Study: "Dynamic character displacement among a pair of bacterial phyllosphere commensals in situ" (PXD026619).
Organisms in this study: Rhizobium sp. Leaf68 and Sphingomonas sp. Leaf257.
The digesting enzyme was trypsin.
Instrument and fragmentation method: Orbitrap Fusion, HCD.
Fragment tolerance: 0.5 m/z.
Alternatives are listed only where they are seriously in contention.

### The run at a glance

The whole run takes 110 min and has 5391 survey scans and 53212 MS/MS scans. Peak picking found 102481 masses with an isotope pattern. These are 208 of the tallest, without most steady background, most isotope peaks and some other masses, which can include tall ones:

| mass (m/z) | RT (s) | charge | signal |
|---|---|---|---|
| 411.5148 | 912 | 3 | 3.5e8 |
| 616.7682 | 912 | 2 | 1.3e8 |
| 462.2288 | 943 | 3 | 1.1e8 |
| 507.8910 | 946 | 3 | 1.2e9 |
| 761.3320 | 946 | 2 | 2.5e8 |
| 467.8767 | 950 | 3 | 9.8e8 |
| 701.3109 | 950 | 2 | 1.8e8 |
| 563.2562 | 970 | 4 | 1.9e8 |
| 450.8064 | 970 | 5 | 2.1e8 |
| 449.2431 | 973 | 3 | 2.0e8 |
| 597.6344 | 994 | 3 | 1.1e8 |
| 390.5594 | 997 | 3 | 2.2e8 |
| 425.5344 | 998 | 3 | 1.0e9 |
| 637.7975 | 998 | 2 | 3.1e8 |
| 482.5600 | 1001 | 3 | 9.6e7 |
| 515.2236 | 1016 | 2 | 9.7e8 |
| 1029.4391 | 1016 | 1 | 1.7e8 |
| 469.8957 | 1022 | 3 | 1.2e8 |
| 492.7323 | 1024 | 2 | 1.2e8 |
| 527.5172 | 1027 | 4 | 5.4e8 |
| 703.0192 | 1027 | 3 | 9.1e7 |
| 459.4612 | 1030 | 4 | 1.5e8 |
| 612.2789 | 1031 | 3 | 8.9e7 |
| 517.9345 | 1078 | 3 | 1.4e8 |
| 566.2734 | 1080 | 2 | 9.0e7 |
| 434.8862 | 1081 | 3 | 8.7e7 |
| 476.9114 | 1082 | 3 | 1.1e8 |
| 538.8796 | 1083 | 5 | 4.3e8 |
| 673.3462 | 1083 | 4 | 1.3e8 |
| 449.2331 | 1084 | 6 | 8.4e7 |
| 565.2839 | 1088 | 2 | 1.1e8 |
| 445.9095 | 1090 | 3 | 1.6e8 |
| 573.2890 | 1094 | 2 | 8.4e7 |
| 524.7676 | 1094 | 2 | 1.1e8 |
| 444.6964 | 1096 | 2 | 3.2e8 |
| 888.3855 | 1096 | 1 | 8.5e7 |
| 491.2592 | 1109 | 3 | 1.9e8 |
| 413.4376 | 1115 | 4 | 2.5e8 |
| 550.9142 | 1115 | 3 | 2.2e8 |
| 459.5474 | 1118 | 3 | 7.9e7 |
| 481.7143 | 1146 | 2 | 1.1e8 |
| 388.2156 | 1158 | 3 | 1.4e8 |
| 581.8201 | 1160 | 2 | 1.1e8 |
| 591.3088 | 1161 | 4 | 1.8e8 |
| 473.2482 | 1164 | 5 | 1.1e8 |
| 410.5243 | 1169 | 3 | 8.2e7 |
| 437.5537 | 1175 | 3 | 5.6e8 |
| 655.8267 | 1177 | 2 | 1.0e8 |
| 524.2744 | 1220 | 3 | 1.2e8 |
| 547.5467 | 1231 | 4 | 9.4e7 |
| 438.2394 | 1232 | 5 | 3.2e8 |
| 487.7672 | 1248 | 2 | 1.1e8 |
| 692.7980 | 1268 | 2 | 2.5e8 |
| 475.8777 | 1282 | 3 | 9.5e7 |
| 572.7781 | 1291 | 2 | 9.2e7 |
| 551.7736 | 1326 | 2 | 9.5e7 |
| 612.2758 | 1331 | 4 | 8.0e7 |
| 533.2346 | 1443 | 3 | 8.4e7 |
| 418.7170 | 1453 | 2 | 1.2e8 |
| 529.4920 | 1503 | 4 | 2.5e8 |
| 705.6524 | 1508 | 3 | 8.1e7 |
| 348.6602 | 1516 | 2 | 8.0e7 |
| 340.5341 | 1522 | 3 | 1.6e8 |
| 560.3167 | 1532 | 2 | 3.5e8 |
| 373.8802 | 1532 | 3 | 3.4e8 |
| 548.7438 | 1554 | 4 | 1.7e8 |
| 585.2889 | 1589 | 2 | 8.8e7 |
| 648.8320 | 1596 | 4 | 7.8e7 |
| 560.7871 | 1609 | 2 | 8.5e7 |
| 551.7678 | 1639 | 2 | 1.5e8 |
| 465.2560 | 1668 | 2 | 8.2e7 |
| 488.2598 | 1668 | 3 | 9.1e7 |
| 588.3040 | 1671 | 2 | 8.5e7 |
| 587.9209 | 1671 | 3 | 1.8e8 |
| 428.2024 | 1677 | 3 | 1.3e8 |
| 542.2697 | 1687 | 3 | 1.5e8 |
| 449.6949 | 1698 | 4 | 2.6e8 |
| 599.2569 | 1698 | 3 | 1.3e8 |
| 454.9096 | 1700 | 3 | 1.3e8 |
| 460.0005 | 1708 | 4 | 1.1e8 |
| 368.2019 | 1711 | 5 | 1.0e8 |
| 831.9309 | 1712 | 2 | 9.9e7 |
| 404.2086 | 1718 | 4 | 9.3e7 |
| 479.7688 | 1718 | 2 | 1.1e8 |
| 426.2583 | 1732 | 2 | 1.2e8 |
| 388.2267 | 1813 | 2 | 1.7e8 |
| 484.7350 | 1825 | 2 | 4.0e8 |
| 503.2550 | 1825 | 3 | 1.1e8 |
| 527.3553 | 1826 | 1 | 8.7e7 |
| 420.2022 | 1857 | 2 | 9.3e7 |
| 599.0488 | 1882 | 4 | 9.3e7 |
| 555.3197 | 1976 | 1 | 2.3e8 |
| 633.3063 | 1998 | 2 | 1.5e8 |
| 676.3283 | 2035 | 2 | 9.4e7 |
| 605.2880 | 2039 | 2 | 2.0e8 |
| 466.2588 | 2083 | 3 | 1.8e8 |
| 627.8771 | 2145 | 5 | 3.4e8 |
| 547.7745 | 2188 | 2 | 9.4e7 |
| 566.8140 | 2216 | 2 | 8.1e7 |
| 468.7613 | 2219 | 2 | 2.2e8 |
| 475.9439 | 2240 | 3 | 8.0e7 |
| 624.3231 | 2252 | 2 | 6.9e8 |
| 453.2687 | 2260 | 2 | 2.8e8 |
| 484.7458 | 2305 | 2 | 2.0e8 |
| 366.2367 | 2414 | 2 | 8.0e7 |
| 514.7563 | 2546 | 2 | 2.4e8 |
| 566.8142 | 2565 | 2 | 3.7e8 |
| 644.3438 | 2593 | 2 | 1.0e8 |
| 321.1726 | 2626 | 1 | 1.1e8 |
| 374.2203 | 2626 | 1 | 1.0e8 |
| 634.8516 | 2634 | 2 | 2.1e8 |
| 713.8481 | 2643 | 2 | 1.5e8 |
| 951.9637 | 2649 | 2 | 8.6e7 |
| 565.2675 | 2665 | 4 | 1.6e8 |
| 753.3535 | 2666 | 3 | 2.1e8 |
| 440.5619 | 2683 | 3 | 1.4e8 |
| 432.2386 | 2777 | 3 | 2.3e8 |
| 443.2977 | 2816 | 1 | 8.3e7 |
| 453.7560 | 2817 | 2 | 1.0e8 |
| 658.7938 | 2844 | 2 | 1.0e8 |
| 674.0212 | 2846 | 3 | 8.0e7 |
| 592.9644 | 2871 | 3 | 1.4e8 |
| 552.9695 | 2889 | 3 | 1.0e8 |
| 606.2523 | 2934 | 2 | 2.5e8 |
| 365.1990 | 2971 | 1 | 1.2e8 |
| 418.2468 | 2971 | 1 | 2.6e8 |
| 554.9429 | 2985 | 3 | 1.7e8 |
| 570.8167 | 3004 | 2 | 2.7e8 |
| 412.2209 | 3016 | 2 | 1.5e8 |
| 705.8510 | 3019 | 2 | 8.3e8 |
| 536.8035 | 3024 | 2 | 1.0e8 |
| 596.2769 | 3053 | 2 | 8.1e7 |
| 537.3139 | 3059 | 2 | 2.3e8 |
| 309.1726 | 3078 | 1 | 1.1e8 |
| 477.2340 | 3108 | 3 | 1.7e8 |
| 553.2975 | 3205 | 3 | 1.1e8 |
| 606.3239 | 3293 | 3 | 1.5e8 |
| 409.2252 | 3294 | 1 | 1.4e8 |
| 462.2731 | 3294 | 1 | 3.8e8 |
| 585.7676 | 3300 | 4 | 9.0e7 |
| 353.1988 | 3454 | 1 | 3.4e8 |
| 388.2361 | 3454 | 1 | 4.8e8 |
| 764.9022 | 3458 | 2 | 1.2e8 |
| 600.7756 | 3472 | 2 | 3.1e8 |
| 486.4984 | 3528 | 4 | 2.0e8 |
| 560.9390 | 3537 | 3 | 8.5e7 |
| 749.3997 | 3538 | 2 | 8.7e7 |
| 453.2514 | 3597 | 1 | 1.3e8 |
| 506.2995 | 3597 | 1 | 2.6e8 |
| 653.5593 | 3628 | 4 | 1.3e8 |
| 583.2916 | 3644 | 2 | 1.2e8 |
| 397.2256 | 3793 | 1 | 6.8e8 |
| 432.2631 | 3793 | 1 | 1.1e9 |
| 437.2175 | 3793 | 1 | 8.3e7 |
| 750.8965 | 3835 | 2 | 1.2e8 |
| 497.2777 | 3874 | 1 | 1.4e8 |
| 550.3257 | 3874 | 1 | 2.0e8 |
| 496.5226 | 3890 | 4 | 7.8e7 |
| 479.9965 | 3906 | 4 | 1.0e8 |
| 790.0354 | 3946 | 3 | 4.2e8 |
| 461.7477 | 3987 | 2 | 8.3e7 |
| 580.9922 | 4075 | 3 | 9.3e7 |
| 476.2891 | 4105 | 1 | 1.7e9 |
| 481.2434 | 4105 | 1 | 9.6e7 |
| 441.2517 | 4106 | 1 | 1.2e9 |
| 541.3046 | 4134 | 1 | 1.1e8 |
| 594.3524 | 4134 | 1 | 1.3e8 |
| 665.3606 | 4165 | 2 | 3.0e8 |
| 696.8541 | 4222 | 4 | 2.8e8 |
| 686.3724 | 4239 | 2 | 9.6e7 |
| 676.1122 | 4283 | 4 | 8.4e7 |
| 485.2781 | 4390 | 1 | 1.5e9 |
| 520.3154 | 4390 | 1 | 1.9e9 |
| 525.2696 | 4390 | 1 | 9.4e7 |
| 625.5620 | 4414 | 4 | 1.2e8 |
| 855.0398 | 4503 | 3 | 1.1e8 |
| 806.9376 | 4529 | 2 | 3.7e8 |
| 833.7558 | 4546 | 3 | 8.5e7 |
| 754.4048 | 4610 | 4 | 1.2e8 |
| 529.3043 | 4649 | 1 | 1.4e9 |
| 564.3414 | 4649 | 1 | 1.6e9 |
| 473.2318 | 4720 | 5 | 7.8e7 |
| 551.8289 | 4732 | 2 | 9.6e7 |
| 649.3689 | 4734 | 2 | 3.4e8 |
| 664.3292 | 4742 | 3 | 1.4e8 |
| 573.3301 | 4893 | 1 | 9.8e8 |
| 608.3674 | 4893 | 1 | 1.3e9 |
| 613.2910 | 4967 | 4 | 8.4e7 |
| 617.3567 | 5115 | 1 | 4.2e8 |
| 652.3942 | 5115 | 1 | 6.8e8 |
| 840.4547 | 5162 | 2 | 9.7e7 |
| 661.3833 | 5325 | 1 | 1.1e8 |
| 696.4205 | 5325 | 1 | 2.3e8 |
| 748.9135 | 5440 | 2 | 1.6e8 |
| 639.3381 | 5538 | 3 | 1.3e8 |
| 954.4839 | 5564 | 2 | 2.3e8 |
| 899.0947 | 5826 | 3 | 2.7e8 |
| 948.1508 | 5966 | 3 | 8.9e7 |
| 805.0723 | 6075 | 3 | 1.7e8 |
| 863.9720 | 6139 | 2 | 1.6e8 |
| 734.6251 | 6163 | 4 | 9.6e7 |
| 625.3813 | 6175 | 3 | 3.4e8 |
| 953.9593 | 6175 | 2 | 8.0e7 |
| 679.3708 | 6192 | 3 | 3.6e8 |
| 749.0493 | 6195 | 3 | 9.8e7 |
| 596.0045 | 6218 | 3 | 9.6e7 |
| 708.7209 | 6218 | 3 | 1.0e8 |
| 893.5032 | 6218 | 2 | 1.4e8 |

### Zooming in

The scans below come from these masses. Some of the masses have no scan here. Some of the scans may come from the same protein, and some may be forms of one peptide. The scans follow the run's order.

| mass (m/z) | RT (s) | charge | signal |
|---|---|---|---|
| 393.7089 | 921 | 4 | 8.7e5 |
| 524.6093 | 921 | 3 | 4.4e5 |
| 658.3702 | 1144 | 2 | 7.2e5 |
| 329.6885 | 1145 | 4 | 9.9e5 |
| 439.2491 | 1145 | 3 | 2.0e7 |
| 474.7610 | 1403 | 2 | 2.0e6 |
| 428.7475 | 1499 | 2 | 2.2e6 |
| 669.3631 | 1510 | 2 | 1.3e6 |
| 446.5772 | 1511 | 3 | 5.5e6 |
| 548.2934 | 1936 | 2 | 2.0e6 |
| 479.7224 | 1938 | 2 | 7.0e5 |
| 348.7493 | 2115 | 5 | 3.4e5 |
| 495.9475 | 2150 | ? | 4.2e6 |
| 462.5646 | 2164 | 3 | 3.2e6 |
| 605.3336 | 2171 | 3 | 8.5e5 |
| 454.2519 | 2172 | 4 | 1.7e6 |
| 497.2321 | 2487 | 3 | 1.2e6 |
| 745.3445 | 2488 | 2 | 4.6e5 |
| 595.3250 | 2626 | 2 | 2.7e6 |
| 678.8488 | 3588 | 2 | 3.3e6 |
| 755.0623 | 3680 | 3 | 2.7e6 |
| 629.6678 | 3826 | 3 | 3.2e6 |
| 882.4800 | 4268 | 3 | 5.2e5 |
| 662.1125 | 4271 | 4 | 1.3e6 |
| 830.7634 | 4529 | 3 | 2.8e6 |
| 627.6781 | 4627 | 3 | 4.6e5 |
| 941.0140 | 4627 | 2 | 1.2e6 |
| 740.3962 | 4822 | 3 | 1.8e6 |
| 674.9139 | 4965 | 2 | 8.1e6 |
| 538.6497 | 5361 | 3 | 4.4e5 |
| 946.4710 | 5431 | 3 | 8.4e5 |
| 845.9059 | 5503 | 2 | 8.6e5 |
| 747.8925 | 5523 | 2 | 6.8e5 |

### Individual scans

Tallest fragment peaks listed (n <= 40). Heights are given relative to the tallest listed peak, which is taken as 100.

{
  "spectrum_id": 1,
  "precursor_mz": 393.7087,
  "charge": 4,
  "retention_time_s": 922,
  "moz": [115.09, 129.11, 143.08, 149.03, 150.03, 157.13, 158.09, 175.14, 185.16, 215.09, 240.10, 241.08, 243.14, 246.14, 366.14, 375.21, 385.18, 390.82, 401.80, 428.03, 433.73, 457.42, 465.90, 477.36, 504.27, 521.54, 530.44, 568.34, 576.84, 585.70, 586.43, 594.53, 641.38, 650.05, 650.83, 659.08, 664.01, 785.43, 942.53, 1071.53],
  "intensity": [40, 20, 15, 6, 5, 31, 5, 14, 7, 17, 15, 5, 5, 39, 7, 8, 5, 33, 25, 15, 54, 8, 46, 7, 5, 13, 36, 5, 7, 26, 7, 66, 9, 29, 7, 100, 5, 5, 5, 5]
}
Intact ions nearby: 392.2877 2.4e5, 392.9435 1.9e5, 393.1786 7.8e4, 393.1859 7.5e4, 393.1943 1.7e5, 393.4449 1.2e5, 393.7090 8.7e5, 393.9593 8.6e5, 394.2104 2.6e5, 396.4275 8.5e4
Leading candidate: AAIEQEKAAREEAR
Estimated confidence: 0.99
Source protein: DUF6481 family protein (N4G62_06455, A0ABU5LNZ6, Sphingomonas sanguinis)
Explained peaks: 659.08 y11++, 594.53 y10++, 465.90 y8++, 115.09 a2+, 246.14 y2+, 530.44 y9++, 157.13 y1-H2O+, 650.05 y11-H2O++, 585.70 y10-H2O++ or y10-NH3++, 401.80 y7++, 143.08 b2+, 175.14 y1+, 521.54 y9-H2O++, 375.21 y3+, 366.14 y6++, 477.36 y12+++, 785.43 y7-NH3+, 504.27 y4+, 385.18 b4+, 664.01 b12++

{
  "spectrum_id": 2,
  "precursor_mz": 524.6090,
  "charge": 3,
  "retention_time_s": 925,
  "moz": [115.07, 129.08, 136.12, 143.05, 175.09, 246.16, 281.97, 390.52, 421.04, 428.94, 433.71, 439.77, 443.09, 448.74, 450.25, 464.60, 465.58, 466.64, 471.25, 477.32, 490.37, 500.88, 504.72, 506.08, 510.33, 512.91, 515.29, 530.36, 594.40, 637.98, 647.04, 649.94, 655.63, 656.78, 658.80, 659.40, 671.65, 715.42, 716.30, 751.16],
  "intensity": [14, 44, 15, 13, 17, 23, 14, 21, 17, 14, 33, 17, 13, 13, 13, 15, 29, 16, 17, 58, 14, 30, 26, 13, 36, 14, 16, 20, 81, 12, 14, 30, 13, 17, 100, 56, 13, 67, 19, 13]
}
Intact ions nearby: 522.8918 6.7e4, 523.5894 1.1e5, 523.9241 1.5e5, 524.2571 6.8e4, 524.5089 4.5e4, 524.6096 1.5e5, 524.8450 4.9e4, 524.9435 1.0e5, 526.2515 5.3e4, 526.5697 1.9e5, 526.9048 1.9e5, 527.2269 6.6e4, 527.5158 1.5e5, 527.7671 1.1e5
Same neutral mass as scan 1, in a different charge state and at about the same time. The peaks in common include scan 1's b2+, y1+, y2+, y9++, y10++, y11++ and y12+++.
Leading candidate: AAIEQEKAAREEAR
Estimated confidence: 0.99
Source protein: DUF6481 family protein (N4G62_06455, A0ABU5LNZ6, Sphingomonas sanguinis)
Explained peaks: 658.80 y11++, 594.40 y10++, 715.42 y12++, 477.32 y12+++, 246.16 y2+, 530.36 y9++, 175.09 y1+, 439.77 y11+++, 115.07 a2+, 443.09 b12+++, 751.16 y13++, 143.05 b2+

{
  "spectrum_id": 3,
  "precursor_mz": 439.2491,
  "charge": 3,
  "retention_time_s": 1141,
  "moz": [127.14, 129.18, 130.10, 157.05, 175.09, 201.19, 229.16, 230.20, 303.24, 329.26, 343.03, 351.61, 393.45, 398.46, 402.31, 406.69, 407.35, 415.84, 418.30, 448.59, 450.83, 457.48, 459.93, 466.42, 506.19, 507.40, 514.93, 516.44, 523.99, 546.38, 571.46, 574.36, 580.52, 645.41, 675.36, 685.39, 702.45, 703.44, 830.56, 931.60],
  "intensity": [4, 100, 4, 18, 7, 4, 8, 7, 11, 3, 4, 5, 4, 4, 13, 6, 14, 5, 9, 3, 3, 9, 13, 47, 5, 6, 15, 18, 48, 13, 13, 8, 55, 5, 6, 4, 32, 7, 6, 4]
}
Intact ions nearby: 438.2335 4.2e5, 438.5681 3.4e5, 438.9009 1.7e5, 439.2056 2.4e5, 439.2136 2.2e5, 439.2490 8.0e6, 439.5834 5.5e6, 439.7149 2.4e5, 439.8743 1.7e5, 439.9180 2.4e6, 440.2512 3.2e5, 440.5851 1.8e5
Leading candidate: GVLDTQGVKDRK
Estimated confidence: 0.90
Source protein: Small ribosomal subunit protein uS12 (rpsL, A0ABU5LVC2, Sphingomonas sanguinis)
Explained peaks: 129.18 a2+ or y1-H2O+, 580.52 y10++, 523.99 y9++, 466.42 y8++, 702.45 y6+, 157.05 b2+, 514.93 y9-H2O++, 571.46 y10-H2O++, 546.38 y4+, 303.24 y2+, 418.30 y3+, 457.48 y8-H2O++, 229.16 y6-H2O+++ or y6-NH3+++, 703.44 y6+ isotope, 507.40 b10++, 830.56 y7+, 415.84 y7++, 645.41 y5+, 351.61 y6++, 931.60 y8+, 685.39 y6-NH3+

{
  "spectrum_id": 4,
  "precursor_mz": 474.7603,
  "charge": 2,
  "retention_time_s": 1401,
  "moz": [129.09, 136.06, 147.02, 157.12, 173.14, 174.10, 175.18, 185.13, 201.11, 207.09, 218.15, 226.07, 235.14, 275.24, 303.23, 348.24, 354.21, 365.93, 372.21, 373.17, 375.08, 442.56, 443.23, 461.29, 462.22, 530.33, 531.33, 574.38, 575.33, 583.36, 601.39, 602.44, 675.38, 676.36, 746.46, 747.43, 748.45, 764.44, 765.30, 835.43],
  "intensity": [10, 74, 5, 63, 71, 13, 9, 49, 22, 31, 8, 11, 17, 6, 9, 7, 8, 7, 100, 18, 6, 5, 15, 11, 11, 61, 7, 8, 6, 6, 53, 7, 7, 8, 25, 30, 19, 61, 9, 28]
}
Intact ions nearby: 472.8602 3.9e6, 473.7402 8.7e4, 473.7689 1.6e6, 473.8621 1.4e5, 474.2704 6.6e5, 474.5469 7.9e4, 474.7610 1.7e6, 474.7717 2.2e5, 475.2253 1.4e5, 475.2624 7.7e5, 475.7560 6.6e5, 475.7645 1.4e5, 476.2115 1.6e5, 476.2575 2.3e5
Leading candidate: IAYASAPGAK
Estimated confidence: 0.99
Source protein: Aminopeptidase N (N4G62_02030, A0ABU5LLJ0, Sphingomonas sanguinis)
Explained peaks: 372.21 y4+, 136.06 imm Y, 157.12 a2+, 764.44 y8+, 530.33 y6+, 601.39 y7+, 185.13 b2+, 835.43 y9+, 746.46 y8-H2O+, 201.11 y2-NH3+, 373.17 y4+ isotope, 443.23 y5+, 129.09 y1-H2O+, 765.30 y8+ isotope, 354.21 y4-H2O+, 218.15 y2+, 602.44 y7+ isotope, 531.33 y6+ isotope, 348.24 b3+, 583.36 y7-H2O+, 275.24 y3+, 147.02 y1+

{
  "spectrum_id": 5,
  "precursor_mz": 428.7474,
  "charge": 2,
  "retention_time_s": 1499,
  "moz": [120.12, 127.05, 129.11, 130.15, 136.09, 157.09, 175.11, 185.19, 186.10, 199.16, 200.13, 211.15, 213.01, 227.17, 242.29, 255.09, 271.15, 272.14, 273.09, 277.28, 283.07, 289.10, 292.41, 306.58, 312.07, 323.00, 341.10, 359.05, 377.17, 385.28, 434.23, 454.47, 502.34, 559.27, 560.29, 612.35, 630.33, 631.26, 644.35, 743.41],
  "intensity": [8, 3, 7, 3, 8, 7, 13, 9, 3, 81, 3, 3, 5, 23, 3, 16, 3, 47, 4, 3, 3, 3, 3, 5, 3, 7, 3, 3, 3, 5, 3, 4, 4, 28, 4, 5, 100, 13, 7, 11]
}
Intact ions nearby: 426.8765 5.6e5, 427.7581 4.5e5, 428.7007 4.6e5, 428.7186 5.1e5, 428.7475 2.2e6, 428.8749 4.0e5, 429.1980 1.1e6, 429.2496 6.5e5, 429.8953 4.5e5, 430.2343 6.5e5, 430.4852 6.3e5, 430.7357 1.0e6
Leading candidate: LLAGTEPR
Estimated confidence: 0.90
Source protein: Glycerol-3-phosphate acyltransferase (plsY, A0A147J8S9, Sphingomonas sanguinis)
Explained peaks: 630.33 y6+, 199.16 a2+, 272.14 y2+, 559.27 y5+, 227.17 b2+, 255.09 y2-NH3+, 175.11 y1+, 631.26 y6+ isotope, 743.41 y7+, 157.09 y1-H2O+, 612.35 y6-H2O+, 560.29 y5+ isotope, 502.34 y4+

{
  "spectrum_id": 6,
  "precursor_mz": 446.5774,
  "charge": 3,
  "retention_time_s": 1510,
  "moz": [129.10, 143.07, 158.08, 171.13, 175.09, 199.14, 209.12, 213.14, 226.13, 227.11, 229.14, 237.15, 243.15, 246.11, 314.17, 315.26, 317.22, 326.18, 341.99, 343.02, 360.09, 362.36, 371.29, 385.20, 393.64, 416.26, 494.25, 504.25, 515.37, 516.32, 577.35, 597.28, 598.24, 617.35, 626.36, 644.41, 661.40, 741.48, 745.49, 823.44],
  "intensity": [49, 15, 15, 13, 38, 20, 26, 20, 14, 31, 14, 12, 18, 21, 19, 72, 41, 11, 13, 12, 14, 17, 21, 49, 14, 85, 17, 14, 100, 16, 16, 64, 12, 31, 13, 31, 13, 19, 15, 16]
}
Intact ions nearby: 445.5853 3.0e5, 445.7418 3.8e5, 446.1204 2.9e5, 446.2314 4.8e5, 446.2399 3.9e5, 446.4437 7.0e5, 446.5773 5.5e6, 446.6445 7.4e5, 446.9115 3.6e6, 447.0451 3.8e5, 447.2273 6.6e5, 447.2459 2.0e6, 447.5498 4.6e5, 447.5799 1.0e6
Leading candidate: NKAAPDPEVVAAR
Estimated confidence: 0.99
Source protein: DUF6481 family protein (N4G62_06455, A0ABU5LNZ6, Sphingomonas sanguinis)
Explained peaks: 515.37 y5+, 416.26 y4+, 597.28 b6+, 385.20 b4+, 317.22 y3+, 175.09 y1+, 644.41 y6+, 246.11 y2+, 371.29 y7++, 741.48 y7+, 314.17 b3+, 243.15 b2+, 362.36 y7-H2O++, 823.44 b8+, 516.32 y5+ isotope, 158.08 y1-NH3+ or b3++, 229.14 y2-NH3+, 226.13 b2-NH3+, 626.36 y6-H2O+, 598.24 b6+ isotope

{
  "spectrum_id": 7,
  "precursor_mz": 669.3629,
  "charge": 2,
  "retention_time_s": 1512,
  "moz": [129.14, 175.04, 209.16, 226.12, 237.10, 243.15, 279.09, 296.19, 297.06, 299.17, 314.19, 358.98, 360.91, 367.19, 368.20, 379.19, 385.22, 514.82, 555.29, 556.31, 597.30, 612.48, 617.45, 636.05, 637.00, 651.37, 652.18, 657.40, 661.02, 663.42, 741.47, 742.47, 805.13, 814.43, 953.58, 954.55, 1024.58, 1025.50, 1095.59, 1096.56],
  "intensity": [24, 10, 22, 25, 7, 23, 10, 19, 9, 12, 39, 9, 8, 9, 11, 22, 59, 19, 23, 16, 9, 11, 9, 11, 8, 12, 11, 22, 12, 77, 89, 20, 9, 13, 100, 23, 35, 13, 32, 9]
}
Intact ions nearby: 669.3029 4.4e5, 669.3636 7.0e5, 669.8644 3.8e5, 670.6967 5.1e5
The same neutral mass as scan 6, at another charge and at about the same time. The peaks in common include scan 6's b2+, b3+, b4+, b6+, y1+ and y7+.
Leading candidate: NKAAPDPEVVAAR
Estimated confidence: 0.99
Source protein: DUF6481 family protein (N4G62_06455, A0ABU5LNZ6, Sphingomonas sanguinis)
Explained peaks: 953.58 y9+, 741.47 y7+, 385.22 b4+, 314.19 b3+, 1024.58 y10+, 1095.59 y11+, 226.12 b2-NH3+, 243.15 b2+, 954.55 y9+ isotope, 742.47 y7+ isotope, 296.19 b3-H2O+, 1025.50 y10+ isotope, 299.17 y3-H2O+ or b6++, 368.20 b4-NH3+, 612.48 y12++, 175.04 y1+, 1096.56 y11+ isotope, 367.19 b4-H2O+, 597.30 b6+

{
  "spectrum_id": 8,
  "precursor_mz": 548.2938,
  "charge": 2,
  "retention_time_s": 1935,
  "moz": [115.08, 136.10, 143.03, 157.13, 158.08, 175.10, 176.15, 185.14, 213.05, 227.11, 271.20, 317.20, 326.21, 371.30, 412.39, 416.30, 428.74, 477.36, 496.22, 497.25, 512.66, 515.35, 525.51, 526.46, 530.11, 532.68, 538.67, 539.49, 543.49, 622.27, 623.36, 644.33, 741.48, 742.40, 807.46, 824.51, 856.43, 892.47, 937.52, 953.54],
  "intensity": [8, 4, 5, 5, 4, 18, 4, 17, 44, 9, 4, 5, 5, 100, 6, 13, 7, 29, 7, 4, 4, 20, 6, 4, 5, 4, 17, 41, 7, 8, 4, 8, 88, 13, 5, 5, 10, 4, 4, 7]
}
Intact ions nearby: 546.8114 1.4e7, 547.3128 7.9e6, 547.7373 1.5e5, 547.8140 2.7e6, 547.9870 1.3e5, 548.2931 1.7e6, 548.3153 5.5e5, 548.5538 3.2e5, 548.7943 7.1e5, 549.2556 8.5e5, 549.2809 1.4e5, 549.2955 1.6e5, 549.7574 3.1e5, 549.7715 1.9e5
Against scan 6, this peptide measures about 242.14 Da lighter. Shared peaks include that scan's y1+, y3+, y4+, y5+, y6+, y7+ and y7++. Moved by the same mass: scan 6's b4+ to 143.03 (b2+ here).
Leading candidate: AAPDPEVVAAR
Estimated confidence: 0.99
Source protein: DUF6481 family protein (N4G62_06455, A0ABU5LNZ6, Sphingomonas sanguinis)
Explained peaks: 371.30 y7++, 741.48 y7+, 539.49 p-H2O++, 477.36 y9++, 515.35 y5+, 175.10 y1+, 416.30 y4+, 742.40 y7+ isotope, 856.43 y8+, 644.33 y6+, 115.08 a2+, 428.74 y8++, 953.54 y9+, 157.13 y1-H2O+, 143.03 b2+, 317.20 y3+

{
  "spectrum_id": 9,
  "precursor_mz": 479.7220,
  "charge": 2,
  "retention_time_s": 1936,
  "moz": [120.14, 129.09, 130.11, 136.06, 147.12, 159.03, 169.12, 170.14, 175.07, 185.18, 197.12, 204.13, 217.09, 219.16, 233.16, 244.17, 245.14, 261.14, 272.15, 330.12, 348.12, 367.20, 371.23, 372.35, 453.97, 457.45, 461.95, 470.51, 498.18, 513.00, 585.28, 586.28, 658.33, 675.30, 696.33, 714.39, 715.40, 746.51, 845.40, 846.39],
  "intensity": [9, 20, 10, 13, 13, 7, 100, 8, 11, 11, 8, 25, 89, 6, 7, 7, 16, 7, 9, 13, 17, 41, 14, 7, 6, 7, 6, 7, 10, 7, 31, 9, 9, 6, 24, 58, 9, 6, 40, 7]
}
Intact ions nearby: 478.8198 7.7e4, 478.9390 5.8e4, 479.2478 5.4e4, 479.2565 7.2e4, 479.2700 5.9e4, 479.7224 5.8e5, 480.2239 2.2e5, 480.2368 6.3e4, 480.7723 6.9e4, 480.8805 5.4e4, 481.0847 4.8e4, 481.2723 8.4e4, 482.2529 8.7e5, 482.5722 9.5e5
Leading candidate: IMESMYGK
Estimated confidence: 0.99
Source protein: Aminopeptidase N (N4G62_02030, A0ABU5LLJ0, Sphingomonas sanguinis)
Explained peaks: 217.09 a2+, 714.39 y6+, 367.20 y3+, 845.40 y7+, 585.28 y5+, 204.13 y2+, 696.33 y6-H2O+, 129.09 y1-H2O+, 245.14 b2+, 147.12 y1+, 136.06 imm Y, 498.18 y4+, 586.28 y5+ isotope, 715.40 y6+ isotope, 846.39 y7+ isotope

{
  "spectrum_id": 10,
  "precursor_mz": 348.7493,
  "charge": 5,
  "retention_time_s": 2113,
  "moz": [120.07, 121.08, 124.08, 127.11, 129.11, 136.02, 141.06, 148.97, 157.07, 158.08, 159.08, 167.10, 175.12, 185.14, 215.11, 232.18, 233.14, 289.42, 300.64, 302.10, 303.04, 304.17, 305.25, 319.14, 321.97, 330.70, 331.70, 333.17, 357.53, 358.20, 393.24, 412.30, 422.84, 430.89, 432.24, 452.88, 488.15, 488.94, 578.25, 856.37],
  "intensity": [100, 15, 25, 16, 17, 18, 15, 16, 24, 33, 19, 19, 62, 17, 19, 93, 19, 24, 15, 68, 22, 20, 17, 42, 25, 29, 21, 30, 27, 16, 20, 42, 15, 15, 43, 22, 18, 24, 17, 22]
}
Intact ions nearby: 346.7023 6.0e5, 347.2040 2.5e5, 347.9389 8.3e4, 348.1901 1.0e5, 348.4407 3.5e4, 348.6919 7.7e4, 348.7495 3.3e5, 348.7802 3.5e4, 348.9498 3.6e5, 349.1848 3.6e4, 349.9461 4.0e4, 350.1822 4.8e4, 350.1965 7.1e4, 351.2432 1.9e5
Leading candidate: no confident match

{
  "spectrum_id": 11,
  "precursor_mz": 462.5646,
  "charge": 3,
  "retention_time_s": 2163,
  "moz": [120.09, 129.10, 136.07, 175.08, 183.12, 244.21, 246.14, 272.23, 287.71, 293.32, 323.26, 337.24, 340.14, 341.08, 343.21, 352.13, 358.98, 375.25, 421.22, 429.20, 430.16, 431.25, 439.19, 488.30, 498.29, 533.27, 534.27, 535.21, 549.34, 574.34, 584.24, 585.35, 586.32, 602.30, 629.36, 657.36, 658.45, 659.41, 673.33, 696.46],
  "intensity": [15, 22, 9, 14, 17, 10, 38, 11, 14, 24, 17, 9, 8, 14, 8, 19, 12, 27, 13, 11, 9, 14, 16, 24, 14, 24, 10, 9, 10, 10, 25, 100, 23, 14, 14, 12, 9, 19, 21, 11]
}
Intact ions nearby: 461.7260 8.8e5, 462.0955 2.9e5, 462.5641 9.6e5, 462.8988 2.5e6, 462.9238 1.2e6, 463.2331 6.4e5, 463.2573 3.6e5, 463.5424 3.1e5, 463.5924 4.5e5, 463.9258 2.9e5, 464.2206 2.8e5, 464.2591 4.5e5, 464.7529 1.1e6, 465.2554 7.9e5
Leading candidate: DVHSYAQPLEAR
Estimated confidence: 0.99
Source protein: Aminopeptidase N (N4G62_02030, A0ABU5LLJ0, Sphingomonas sanguinis)
Explained peaks: 585.35 y5+, 246.14 y2+, 375.25 y3+, 584.24 b5-H2O+, 293.32 y5++, 488.30 y4+, 673.33 b6+, 352.13 b3+, 439.19 b4+, 175.08 y1+, 602.30 b5+, 421.22 b4-H2O+, 337.24 b6++, 136.07 imm Y

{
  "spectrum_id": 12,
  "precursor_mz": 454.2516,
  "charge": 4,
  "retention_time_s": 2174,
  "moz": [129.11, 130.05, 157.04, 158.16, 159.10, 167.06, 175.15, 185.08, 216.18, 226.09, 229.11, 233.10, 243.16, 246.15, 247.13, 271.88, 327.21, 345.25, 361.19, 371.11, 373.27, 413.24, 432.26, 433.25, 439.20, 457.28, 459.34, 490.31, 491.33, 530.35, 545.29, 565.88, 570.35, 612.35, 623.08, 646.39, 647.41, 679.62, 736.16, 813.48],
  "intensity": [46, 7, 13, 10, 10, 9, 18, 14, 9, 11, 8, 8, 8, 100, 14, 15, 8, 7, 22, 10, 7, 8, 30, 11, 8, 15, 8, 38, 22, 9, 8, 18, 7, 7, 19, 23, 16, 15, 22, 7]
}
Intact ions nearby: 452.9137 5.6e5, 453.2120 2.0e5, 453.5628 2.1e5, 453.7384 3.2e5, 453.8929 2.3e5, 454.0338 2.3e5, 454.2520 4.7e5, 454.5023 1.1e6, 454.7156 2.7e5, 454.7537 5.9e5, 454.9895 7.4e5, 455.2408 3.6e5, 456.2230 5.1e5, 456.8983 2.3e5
Leading candidate: TNKLINAGRETALADAR
Estimated confidence: 0.99
Source protein: Thiol-disulfide isomerase (NS258_17475, A0A147J4I1, Sphingomonas sanguinis)
Explained peaks: 246.15 y2+, 432.26 y4+, 736.16 y14++, 361.19 y3+, 623.08 y12++, 175.15 y1+, 565.88 y11++, 457.28 b4+, 679.62 y13++, 157.04 y1-H2O+, 433.25 y4+ isotope, 216.18 b2+, 530.35 y10++, 327.21 b3-NH3+, 439.20 b4-H2O+, 545.29 y5+, 570.35 b5+

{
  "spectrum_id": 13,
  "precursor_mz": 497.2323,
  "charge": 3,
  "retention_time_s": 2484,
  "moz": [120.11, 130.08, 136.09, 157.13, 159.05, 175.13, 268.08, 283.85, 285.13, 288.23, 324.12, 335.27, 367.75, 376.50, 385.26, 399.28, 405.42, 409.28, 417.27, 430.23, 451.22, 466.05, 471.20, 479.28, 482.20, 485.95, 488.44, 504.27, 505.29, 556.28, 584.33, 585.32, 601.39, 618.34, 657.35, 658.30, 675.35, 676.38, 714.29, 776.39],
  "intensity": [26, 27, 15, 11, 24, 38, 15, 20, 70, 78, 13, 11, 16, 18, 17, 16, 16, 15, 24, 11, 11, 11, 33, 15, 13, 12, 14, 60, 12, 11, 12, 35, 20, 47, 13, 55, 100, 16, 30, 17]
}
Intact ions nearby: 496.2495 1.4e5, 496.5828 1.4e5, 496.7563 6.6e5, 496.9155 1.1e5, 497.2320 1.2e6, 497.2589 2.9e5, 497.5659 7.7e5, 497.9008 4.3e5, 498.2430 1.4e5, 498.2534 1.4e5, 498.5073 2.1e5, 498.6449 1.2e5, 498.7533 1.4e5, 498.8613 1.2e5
Leading candidate: FHWNETGNSEIR
Estimated confidence: 0.99
Source protein: Aminopeptidase N (N4G62_02030, A0ABU5LLJ0, Sphingomonas sanguinis)
Explained peaks: 675.35 y6+, 288.23 y2+, 285.13 b2+, 504.27 y4+, 658.30 b11++, 618.34 y5+, 175.13 y1+, 585.32 b4+, 471.20 b3+, 714.29 b5+, 120.11 imm F, 417.27 y3+, 159.05 imm W, 776.39 y7+, 676.38 y6+ isotope, 399.28 y3-H2O+ or b6-H2O++, 657.35 y6-H2O+, 505.29 y4+ isotope, 157.13 y1-H2O+

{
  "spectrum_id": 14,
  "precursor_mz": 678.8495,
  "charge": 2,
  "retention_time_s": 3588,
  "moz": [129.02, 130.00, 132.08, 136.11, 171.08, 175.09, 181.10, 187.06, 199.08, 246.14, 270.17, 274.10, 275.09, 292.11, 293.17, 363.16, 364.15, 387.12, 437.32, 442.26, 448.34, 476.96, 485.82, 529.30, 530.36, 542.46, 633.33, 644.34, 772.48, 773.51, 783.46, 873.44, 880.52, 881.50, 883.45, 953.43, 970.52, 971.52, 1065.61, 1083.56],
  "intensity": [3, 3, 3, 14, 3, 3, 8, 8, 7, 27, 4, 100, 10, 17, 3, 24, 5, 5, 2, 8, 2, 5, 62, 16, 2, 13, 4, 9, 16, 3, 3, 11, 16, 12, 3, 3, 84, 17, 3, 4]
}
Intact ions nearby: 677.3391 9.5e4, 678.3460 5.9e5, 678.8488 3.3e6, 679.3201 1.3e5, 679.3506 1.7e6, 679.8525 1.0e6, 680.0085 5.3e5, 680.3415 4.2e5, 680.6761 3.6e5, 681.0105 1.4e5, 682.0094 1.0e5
Leading candidate: SWIPTQDSPGIR
Estimated confidence: 0.99
Source protein: Aminopeptidase N (N4G62_02030, A0ABU5LLJ0, Sphingomonas sanguinis)
Explained peaks: 274.10 b2+, 970.52 y9+, 485.82 y9++, 246.14 a2+, 971.52 y9+ isotope, 529.30 y5+, 772.48 y7+, 542.46 y10++, 873.44 y8+, 644.34 y6+, 442.26 y4+, 387.12 b3+, 270.17 y2-H2O+, 1083.56 y10+, 175.09 y1+, 1065.61 y10-H2O+, 953.43 y9-NH3+, 773.51 y7+ isotope, 530.36 y5+ isotope, 437.32 y8++

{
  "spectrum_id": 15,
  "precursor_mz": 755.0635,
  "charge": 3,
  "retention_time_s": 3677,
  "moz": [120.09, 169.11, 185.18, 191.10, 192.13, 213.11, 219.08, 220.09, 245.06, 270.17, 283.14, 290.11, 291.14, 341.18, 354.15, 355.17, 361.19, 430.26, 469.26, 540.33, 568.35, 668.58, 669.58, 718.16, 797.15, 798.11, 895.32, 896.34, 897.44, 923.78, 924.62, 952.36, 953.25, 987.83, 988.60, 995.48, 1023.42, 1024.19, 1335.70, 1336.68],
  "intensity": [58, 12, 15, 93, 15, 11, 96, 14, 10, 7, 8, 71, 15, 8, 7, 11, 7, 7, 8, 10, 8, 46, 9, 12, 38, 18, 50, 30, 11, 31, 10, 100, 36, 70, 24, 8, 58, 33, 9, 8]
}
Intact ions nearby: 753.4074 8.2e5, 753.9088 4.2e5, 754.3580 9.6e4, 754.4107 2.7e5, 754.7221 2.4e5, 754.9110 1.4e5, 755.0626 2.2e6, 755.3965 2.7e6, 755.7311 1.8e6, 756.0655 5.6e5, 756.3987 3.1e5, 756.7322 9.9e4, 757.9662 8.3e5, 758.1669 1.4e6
Leading candidate: AFAAGGPVSAVPDKVTTQEYVR
Estimated confidence: 0.90
Source protein: Aminopeptidase N (N4G62_02030, A0ABU5LLJ0, Sphingomonas sanguinis)
Explained peaks: 952.36 y18++, 219.08 b2+, 191.10 a2+, 290.11 b3+, 987.83 y19++, 1023.42 y20++, 120.09 imm F, 895.32 y16++, 668.58 y11++, 797.15 y14++, 923.78 y17++, 718.16 y12++, 1335.70 y11+, 1336.68 y11+ isotope, 361.19 b4+

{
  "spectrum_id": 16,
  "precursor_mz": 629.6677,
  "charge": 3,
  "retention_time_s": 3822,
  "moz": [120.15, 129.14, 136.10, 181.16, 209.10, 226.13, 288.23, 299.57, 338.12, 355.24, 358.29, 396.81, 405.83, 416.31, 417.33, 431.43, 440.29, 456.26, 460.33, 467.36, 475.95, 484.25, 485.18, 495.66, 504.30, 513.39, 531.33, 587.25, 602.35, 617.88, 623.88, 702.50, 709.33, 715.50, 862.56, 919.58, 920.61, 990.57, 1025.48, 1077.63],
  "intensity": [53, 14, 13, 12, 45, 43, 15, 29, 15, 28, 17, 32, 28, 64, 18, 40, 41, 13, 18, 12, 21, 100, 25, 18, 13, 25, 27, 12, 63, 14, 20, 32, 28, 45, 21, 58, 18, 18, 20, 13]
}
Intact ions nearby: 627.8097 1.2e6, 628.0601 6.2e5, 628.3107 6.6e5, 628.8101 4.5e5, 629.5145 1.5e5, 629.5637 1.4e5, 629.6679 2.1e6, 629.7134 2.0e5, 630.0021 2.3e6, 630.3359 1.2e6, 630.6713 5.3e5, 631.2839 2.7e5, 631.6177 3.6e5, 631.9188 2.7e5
Leading candidate: HAFQPQTSAGFLADLRK
Estimated confidence: 0.99
Source protein: Aminopeptidase N (N4G62_02030, A0ABU5LLJ0, Sphingomonas sanguinis)
Explained peaks: 484.25 b4+, 416.31 y3+, 602.35 y5+, 919.58 y8+, 120.15 imm F, 715.50 y6+, 209.10 b2+, 440.29 b8-H2O++, 702.50 y13++, 709.33 b6+, 355.24 b6++, 405.83 b7++, 531.33 y4+, 485.18 b4+ isotope, 513.39 b10++, 475.95 b9-H2O++, 862.56 y7+, 623.88 p-H2O+++, 1025.48 b10+, 460.33 y8++, 495.66 y9++, 920.61 y8+ isotope, 417.33 y3+ isotope, 990.57 y9+, 358.29 y6++, 338.12 b3-H2O+, 129.14 y1-H2O+, 1077.63 y10+, 504.30 b10-H2O++, 456.26 a4+, 181.16 a2+, 587.25 b11++

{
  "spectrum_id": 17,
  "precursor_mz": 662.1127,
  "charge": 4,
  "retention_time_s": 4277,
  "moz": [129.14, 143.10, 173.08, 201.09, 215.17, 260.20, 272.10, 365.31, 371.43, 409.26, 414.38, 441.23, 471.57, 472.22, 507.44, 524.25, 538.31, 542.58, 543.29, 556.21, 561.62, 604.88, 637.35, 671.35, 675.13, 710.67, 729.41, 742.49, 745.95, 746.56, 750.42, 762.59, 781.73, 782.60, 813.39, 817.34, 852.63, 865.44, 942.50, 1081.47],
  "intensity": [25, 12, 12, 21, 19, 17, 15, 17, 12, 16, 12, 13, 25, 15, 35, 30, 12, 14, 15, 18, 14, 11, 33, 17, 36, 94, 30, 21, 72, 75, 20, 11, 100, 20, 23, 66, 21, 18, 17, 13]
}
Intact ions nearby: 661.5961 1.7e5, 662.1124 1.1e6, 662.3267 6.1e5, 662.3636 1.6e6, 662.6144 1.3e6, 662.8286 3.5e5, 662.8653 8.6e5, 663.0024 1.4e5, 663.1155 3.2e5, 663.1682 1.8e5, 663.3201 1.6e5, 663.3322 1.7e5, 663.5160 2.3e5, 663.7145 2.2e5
Leading candidate: AKAEAEAAAEAAAAAARPPVVPTAAELK
Estimated confidence: 0.99
Source protein: DUF6481 family protein (N4G62_06455, A0ABU5LNZ6, Sphingomonas sanguinis)
Explained peaks: 781.73 y16++, 710.67 y14++, 745.95 y15++, 817.34 y17++, 675.13 y13++, 507.44 b11++, 729.41 y7+, 129.14 y1-H2O+, 813.39 b9+, 201.09 b4++, 742.49 b8+, 852.63 y18++, 365.31 y7++, 942.50 b10+, 671.35 b7+, 260.20 y2+, 472.22 b10++, 561.62 y11++, 604.88 b14-H2O++

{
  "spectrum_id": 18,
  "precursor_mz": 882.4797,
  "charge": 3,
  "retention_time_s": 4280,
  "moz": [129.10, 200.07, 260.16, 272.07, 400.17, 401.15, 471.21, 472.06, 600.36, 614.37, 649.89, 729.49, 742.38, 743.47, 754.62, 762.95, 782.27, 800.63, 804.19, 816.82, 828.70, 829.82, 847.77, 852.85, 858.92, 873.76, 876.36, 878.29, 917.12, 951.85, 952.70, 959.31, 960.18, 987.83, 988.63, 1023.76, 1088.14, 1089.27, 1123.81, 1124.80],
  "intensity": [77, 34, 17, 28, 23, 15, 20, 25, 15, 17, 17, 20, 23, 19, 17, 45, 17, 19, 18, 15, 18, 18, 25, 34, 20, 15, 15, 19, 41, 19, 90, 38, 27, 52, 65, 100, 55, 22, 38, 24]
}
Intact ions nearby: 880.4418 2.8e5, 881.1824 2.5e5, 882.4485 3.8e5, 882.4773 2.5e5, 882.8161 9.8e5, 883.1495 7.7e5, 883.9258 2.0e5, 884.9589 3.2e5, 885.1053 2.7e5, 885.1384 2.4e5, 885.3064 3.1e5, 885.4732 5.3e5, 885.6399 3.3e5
Same neutral mass as scan 17, at another charge and at about the same time. Shared peaks include that scan's b8+, y2+ and y18++.
Leading candidate: AKAEAEAAAEAAAAAARPPVVPTAAELK
Estimated confidence: 0.90
Source protein: DUF6481 family protein (N4G62_06455, A0ABU5LNZ6, Sphingomonas sanguinis)
Explained peaks: 1023.76 y22++, 952.70 y20++, 129.10 y1-H2O+, 1088.14 y23++, 987.83 y21++, 762.95 b17++, 917.12 y19++, 959.31 b21++, 1123.81 y24++, 852.85 y18++, 200.07 b2+, 742.38 b8+, 400.17 b4+, 729.49 y7+ or b24+++, 858.92 y27+++, 471.21 b5+, 260.16 y2+, 816.82 y17++, 600.36 b6+

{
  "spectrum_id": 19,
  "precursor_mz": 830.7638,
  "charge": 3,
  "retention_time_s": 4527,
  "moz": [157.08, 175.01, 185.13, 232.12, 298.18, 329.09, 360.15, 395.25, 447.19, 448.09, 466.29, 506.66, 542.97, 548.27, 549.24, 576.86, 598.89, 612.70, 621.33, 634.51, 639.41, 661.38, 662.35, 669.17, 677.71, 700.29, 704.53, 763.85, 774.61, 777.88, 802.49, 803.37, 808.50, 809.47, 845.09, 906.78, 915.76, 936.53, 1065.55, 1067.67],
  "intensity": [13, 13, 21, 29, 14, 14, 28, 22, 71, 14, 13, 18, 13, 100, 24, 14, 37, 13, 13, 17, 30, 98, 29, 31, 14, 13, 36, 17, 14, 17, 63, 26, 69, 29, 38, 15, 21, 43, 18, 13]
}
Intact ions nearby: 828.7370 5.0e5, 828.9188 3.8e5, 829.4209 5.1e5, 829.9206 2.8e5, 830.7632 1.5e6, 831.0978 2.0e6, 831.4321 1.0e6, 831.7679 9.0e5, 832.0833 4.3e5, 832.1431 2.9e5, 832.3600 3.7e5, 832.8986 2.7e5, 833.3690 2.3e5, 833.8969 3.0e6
Leading candidate: LALANRYPPAEASAEQFLTSQGR
Estimated confidence: 0.99
Source protein: Aminopeptidase N (N4G62_02030, A0ABU5LLJ0, Sphingomonas sanguinis)
Explained peaks: 548.27 y5+, 661.38 y6+, 447.19 y4+, 808.50 y7+, 802.49 b7+, 936.53 y8+, 845.09 y16++, 598.89 b11++, 704.53 b14-H2O++, 639.41 b6+, 809.47 y7+ isotope, 662.35 y6+ isotope, 232.12 y2+, 360.15 y3+, 803.37 b7+ isotope, 549.24 y5+ isotope, 915.76 b17++, 185.13 b2+, 1065.55 y9+, 634.51 b12++, 777.88 b15++, 677.71 b13++, 448.09 y4+ isotope, 298.18 b3+, 466.29 b5-NH3+, 157.08 y1-H2O+ or a2+, 612.70 y11++, 1067.67 b10+, 621.33 b6-H2O+, 175.01 y1+

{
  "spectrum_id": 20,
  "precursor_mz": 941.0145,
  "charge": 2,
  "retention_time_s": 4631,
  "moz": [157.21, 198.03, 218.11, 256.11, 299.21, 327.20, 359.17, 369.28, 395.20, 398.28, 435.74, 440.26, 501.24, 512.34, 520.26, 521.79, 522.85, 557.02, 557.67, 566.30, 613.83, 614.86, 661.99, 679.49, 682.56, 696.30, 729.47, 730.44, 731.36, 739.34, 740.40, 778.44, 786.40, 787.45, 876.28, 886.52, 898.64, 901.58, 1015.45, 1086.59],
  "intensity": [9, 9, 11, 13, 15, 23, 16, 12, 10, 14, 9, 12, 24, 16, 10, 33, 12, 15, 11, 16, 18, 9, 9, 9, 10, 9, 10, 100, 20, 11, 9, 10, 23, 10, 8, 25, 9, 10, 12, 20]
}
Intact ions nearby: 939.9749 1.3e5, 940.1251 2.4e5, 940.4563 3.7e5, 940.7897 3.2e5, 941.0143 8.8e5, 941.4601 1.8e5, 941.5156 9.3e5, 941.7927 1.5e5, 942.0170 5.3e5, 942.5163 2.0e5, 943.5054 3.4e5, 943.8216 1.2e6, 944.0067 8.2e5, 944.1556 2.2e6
Leading candidate: LAAAIAQGVAEGIPVGSGGSR
Estimated confidence: 0.90
Source protein: 8-amino-7-oxononanoate synthase (N4G62_10390, A0ABU5LR65, Sphingomonas sanguinis)
Explained peaks: 886.52 y10+, 327.20 b4+, 1086.59 y12+, 359.17 y4-NH3+, 299.21 a4+, 256.11 b3+, 1015.45 y11+, 440.26 b5+, 520.26 y6+, 778.44 b9-NH3+, 157.21 a2+, 679.49 b8-NH3+, 696.30 b8+

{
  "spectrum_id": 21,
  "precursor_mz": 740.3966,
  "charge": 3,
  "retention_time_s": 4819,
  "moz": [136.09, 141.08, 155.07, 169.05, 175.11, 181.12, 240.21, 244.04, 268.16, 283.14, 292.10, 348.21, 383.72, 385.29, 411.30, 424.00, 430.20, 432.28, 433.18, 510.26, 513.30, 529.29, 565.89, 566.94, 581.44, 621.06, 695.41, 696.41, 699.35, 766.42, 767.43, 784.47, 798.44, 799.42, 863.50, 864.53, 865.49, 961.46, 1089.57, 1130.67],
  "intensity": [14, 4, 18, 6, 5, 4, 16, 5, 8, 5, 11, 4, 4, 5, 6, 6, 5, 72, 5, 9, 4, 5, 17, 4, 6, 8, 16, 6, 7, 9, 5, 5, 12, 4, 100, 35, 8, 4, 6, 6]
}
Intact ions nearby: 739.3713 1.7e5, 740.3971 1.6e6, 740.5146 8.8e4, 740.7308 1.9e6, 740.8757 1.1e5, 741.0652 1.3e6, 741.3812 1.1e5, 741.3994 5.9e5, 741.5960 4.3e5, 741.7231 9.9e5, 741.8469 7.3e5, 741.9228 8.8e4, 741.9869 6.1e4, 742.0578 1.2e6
Leading candidate: IGVDQWVYQPGIPANAVHVR
Estimated confidence: 0.99
Source protein: Aminopeptidase N (N4G62_02030, A0ABU5LLJ0, Sphingomonas sanguinis)
Explained peaks: 863.50 y8+, 432.28 y8++, 864.53 y8+ isotope, 565.89 y11++, 695.41 y6+, 136.09 imm Y, 798.44 b7+, 766.42 y7+, 510.26 y4+, 621.06 y12-H2O++, 699.35 b6+, 1130.67 y11+, 1089.57 b9+, 696.41 y6+ isotope, 411.30 y3+, 581.44 y5+, 767.43 y7+ isotope, 175.11 y1+, 385.29 b4+, 348.21 y6++, 799.42 b7+ isotope, 513.30 b5+, 961.46 b8+, 383.72 y7++

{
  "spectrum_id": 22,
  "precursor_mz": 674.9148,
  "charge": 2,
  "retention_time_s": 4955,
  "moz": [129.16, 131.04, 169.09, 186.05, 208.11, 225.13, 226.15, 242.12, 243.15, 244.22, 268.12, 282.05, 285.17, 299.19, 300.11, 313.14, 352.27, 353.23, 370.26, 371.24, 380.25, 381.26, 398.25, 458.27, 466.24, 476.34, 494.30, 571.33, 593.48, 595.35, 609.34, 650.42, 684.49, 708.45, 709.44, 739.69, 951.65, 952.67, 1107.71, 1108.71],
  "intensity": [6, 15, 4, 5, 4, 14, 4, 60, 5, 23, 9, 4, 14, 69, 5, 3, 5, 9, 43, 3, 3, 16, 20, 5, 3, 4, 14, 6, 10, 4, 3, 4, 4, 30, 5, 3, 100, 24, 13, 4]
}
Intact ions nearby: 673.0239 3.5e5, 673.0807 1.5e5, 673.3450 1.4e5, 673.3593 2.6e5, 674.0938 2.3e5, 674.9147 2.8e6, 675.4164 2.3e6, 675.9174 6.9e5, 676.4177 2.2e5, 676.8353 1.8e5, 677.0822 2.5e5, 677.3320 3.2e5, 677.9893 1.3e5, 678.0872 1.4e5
Leading candidate: LQGVPAVLIVDPK
Estimated confidence: 0.99
Source protein: a variant or close relative of Thiol-disulfide isomerase (NS258_17475, A0A147J4I1, Sphingomonas sanguinis)
Explained peaks: 951.65 y9+, 299.19 b3+, 242.12 b2+, 370.26 a4+, 952.67 y9+ isotope, 244.22 y2+, 398.25 b4+, 381.26 b4-NH3+, 225.13 b2-NH3+, 1107.71 y11+, 129.16 y1-H2O+, 571.33 y5+, 458.27 y4+, 1108.71 y11+ isotope, 476.34 y9++, 684.49 y6+, 282.05 b3-NH3+, 380.25 b4-H2O+, 609.34 y12-H2O++

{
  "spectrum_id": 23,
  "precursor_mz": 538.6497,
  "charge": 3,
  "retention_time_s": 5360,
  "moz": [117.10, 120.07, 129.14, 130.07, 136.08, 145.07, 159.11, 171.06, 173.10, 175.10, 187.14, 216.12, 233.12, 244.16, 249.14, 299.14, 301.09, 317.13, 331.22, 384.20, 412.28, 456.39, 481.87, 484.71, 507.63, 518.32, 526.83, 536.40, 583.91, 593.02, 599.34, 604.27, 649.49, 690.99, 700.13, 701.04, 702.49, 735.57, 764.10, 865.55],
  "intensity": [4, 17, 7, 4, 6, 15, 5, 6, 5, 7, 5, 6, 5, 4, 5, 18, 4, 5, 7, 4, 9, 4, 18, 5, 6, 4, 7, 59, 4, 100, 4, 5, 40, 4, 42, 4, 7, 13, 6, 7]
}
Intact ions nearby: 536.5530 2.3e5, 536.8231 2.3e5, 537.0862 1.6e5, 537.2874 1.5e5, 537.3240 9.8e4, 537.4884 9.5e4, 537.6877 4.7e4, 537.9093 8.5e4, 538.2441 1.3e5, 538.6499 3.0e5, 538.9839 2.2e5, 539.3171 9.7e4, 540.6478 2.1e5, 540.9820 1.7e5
Leading candidate: SGATILGALTLGVERR
Estimated confidence: 0.99
Source protein: Undecaprenyl-diphosphatase (uppP, A0ABU5LQR1, Sphingomonas sanguinis)
Explained peaks: 593.02 y11++, 536.40 y10++, 700.13 y13++, 649.49 y12++, 299.14 b4-H2O+, 145.07 b2+, 735.57 y14++, 412.28 b5-H2O+, 175.10 y1+, 331.22 y2+, 764.10 y15++, 216.12 b3+, 317.13 b4+, 599.34 y5-NH3+, 117.10 a2+

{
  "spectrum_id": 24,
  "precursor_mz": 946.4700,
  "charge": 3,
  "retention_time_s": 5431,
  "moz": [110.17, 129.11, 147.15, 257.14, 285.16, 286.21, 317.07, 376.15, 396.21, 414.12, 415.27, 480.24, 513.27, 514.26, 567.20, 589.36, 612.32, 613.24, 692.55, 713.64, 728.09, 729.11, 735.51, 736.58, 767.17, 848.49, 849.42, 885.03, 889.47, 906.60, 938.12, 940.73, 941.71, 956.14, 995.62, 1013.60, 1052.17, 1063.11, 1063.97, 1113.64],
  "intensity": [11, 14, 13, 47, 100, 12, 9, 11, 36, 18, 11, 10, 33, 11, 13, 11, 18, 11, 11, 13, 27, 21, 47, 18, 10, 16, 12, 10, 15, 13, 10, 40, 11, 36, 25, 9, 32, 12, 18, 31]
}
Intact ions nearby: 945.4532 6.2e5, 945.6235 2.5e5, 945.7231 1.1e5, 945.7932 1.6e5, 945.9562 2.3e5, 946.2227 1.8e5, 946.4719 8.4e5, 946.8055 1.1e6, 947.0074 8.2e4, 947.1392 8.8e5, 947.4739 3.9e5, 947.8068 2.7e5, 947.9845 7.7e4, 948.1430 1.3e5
Leading candidate: HFEVVTVDVGRFDQNMDIP(ox)AAYGIK
Estimated confidence: 0.75
Alternatives: HFEVVTVDVGRFDQNM(ox)DIPAAYGIK, 0.25
Source protein: Thiol-disulfide isomerase (NS258_17475, A0A147J4I1, Sphingomonas sanguinis)
Explained peaks (best match): 285.16 b2+, 257.14 a2+, 735.51 y7+, 940.73 p-H2O+++, 956.14 y17++, 396.21 b3-H2O+, 513.27 b4+, 1052.17 b18++, 1113.64 y20++, 995.62 b17++, 414.12 b3+, 612.32 b5+, 736.58 y7+ isotope, 848.49 y8+, 129.11 y1-H2O+, 147.15 y1+, 906.60 y16++, 1063.11 y19++, 514.26 b4+ isotope, 110.17 imm H, 938.12 b16++, 480.24 y4+, 1013.60 y18++

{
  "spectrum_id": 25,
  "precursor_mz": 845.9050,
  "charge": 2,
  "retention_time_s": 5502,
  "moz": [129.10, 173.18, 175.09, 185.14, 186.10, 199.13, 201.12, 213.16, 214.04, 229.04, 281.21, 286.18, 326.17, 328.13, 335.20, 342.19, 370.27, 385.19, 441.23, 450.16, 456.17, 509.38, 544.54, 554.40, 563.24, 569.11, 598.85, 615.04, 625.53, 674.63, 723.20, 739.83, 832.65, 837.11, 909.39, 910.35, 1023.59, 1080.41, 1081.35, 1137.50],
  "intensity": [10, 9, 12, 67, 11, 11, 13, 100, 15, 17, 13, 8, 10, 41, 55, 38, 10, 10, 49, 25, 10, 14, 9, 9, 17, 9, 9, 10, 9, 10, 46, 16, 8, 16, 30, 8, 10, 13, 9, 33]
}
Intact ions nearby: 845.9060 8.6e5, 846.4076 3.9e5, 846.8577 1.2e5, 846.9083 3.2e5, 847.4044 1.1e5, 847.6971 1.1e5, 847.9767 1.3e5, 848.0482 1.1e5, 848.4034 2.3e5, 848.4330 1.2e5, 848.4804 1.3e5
Leading candidate: VLIDLGGNWC(cam)LDC(cam)R
Estimated confidence: 0.99
Source protein: Thiol-disulfide isomerase (NS258_17475, A0A147J4I1, Sphingomonas sanguinis)
Explained peaks: 213.16 b2+, 185.14 a2+, 335.20 y2+, 441.23 b4+, 723.20 y5+, 1137.50 y9+, 909.39 y6+, 450.16 y3+, 563.24 y4+, 837.11 p-H2O++, 739.83 y12++, 1080.41 y8+, 175.09 y1+, 326.17 b3+, 1081.35 y8+ isotope, 554.40 b5+, 910.35 y6+ isotope

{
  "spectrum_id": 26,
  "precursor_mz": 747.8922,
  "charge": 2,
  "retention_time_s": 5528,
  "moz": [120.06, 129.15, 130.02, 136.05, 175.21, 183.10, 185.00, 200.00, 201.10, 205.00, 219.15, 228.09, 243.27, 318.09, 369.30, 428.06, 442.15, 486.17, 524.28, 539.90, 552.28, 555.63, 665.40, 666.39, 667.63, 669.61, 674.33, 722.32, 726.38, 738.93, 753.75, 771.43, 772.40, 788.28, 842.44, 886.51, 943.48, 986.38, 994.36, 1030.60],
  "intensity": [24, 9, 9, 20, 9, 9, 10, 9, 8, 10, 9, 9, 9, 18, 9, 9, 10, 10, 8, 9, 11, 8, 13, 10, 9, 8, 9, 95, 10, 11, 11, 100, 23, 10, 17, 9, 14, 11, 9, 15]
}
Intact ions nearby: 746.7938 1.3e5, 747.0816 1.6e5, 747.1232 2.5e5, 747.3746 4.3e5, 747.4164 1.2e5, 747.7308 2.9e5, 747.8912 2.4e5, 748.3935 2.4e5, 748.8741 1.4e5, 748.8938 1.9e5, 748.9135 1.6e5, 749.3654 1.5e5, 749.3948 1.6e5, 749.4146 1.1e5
Leading candidate: GFIFSTAPSPLMAR
Estimated confidence: 0.99
Source protein: 8-amino-7-oxononanoate synthase (N4G62_10390, A0ABU5LR65, Sphingomonas sanguinis)
Explained peaks: 771.43 y7+, 120.06 imm F, 772.40 y7+ isotope, 318.09 b3+, 842.44 y8+, 1030.60 y10+, 943.48 y9+, 552.28 b5+, 738.93 p-H2O++, 205.00 b2+, 674.33 y6+, 175.21 y1+, 228.09 y2-H2O+, 524.28 a5+

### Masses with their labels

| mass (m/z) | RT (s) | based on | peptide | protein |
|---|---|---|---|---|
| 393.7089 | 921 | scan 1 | AAIEQEKAAREEAR | DUF6481 family protein (A0ABU5LNZ6) |
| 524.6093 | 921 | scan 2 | AAIEQEKAAREEAR | DUF6481 family protein (A0ABU5LNZ6) |
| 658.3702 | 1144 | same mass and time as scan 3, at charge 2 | GVLDTQGVKDRK | rpsL |
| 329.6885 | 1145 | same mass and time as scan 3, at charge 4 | GVLDTQGVKDRK | rpsL |
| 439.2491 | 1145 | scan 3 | GVLDTQGVKDRK | rpsL |
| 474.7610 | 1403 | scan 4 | IAYASAPGAK | Aminopeptidase N (A0ABU5LLJ0) |
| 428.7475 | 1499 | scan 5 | LLAGTEPR | plsY |
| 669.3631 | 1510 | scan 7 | NKAAPDPEVVAAR | DUF6481 family protein (A0ABU5LNZ6) |
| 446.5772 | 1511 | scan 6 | NKAAPDPEVVAAR | DUF6481 family protein (A0ABU5LNZ6) |
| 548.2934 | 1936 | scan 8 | AAPDPEVVAAR | DUF6481 family protein (A0ABU5LNZ6) |
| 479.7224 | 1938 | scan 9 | IMESMYGK | Aminopeptidase N (A0ABU5LLJ0) |
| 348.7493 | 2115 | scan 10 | no label | - |
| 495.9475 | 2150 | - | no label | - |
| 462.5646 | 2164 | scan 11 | DVHSYAQPLEAR | Aminopeptidase N (A0ABU5LLJ0) |
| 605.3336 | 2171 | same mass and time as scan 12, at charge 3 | TNKLINAGRETALADAR | Thiol-disulfide isomerase (A0A147J4I1) |
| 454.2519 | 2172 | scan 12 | TNKLINAGRETALADAR | Thiol-disulfide isomerase (A0A147J4I1) |
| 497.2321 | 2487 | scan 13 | FHWNETGNSEIR | Aminopeptidase N (A0ABU5LLJ0) |
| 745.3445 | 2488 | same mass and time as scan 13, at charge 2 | FHWNETGNSEIR | Aminopeptidase N (A0ABU5LLJ0) |
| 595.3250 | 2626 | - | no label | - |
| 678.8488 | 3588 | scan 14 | SWIPTQDSPGIR | Aminopeptidase N (A0ABU5LLJ0) |
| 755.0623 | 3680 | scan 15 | AFAAGGPVSAVPDKVTTQEYVR | Aminopeptidase N (A0ABU5LLJ0) |
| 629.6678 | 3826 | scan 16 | HAFQPQTSAGFLADLRK | Aminopeptidase N (A0ABU5LLJ0) |
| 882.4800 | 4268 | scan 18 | AKAEAEAAAEAAAAAARPPVVPTAAELK | DUF6481 family protein (A0ABU5LNZ6) |
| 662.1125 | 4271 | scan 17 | AKAEAEAAAEAAAAAARPPVVPTAAELK | DUF6481 family protein (A0ABU5LNZ6) |
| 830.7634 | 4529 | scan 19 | LALANRYPPAEASAEQFLTSQGR | Aminopeptidase N (A0ABU5LLJ0) |
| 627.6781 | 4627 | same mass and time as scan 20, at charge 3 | LAAAIAQGVAEGIPVGSGGSR | 8-amino-7-oxononanoate synthase (A0ABU5LR65) |
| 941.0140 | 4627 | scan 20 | LAAAIAQGVAEGIPVGSGGSR | 8-amino-7-oxononanoate synthase (A0ABU5LR65) |
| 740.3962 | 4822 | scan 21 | IGVDQWVYQPGIPANAVHVR | Aminopeptidase N (A0ABU5LLJ0) |
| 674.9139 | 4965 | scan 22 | LQGVPAVLIVDPK | a variant or close relative of Thiol-disulfide isomerase (A0A147J4I1) |
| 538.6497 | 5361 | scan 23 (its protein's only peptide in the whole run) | SGATILGALTLGVERR | uppP (rests on one peptide) |
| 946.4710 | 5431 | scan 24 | HFEVVTVDVGRFDQNMDIP(ox)AAYGIK (site uncertain) | Thiol-disulfide isomerase (A0A147J4I1) |
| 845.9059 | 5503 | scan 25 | VLIDLGGNWC(cam)LDC(cam)R | Thiol-disulfide isomerase (A0A147J4I1) |
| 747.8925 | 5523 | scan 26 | GFIFSTAPSPLMAR | 8-amino-7-oxononanoate synthase (A0ABU5LR65) |

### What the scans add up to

- Scans 1, 2, 6, 7, 8, 17 and 18: 4 peptides of DUF6481 family protein (N4G62_06455, A0ABU5LNZ6, Sphingomonas sanguinis). These scans cover residues 29-41, 61-74 and 77-104 of its 120 residues.
- Scans 4, 9, 11, 13, 14, 15, 16, 19 and 21: 9 peptides of Aminopeptidase N (N4G62_02030, A0ABU5LLJ0, Sphingomonas sanguinis). These scans cover residues 30-41, 122-131, 160-171, 344-351, 431-447, 458-477, 490-511, 532-543 and 549-571 of its 618 residues.
- Scans 12, 22, 24 and 25: 4 peptides of Thiol-disulfide isomerase (NS258_17475, A0A147J4I1, Sphingomonas sanguinis) or of its close relatives.
- Scans 20 and 26: 2 peptides of 8-amino-7-oxononanoate synthase (N4G62_10390, A0ABU5LR65, Sphingomonas sanguinis). These scans cover residues 43-63 and 249-262 of its 369 residues.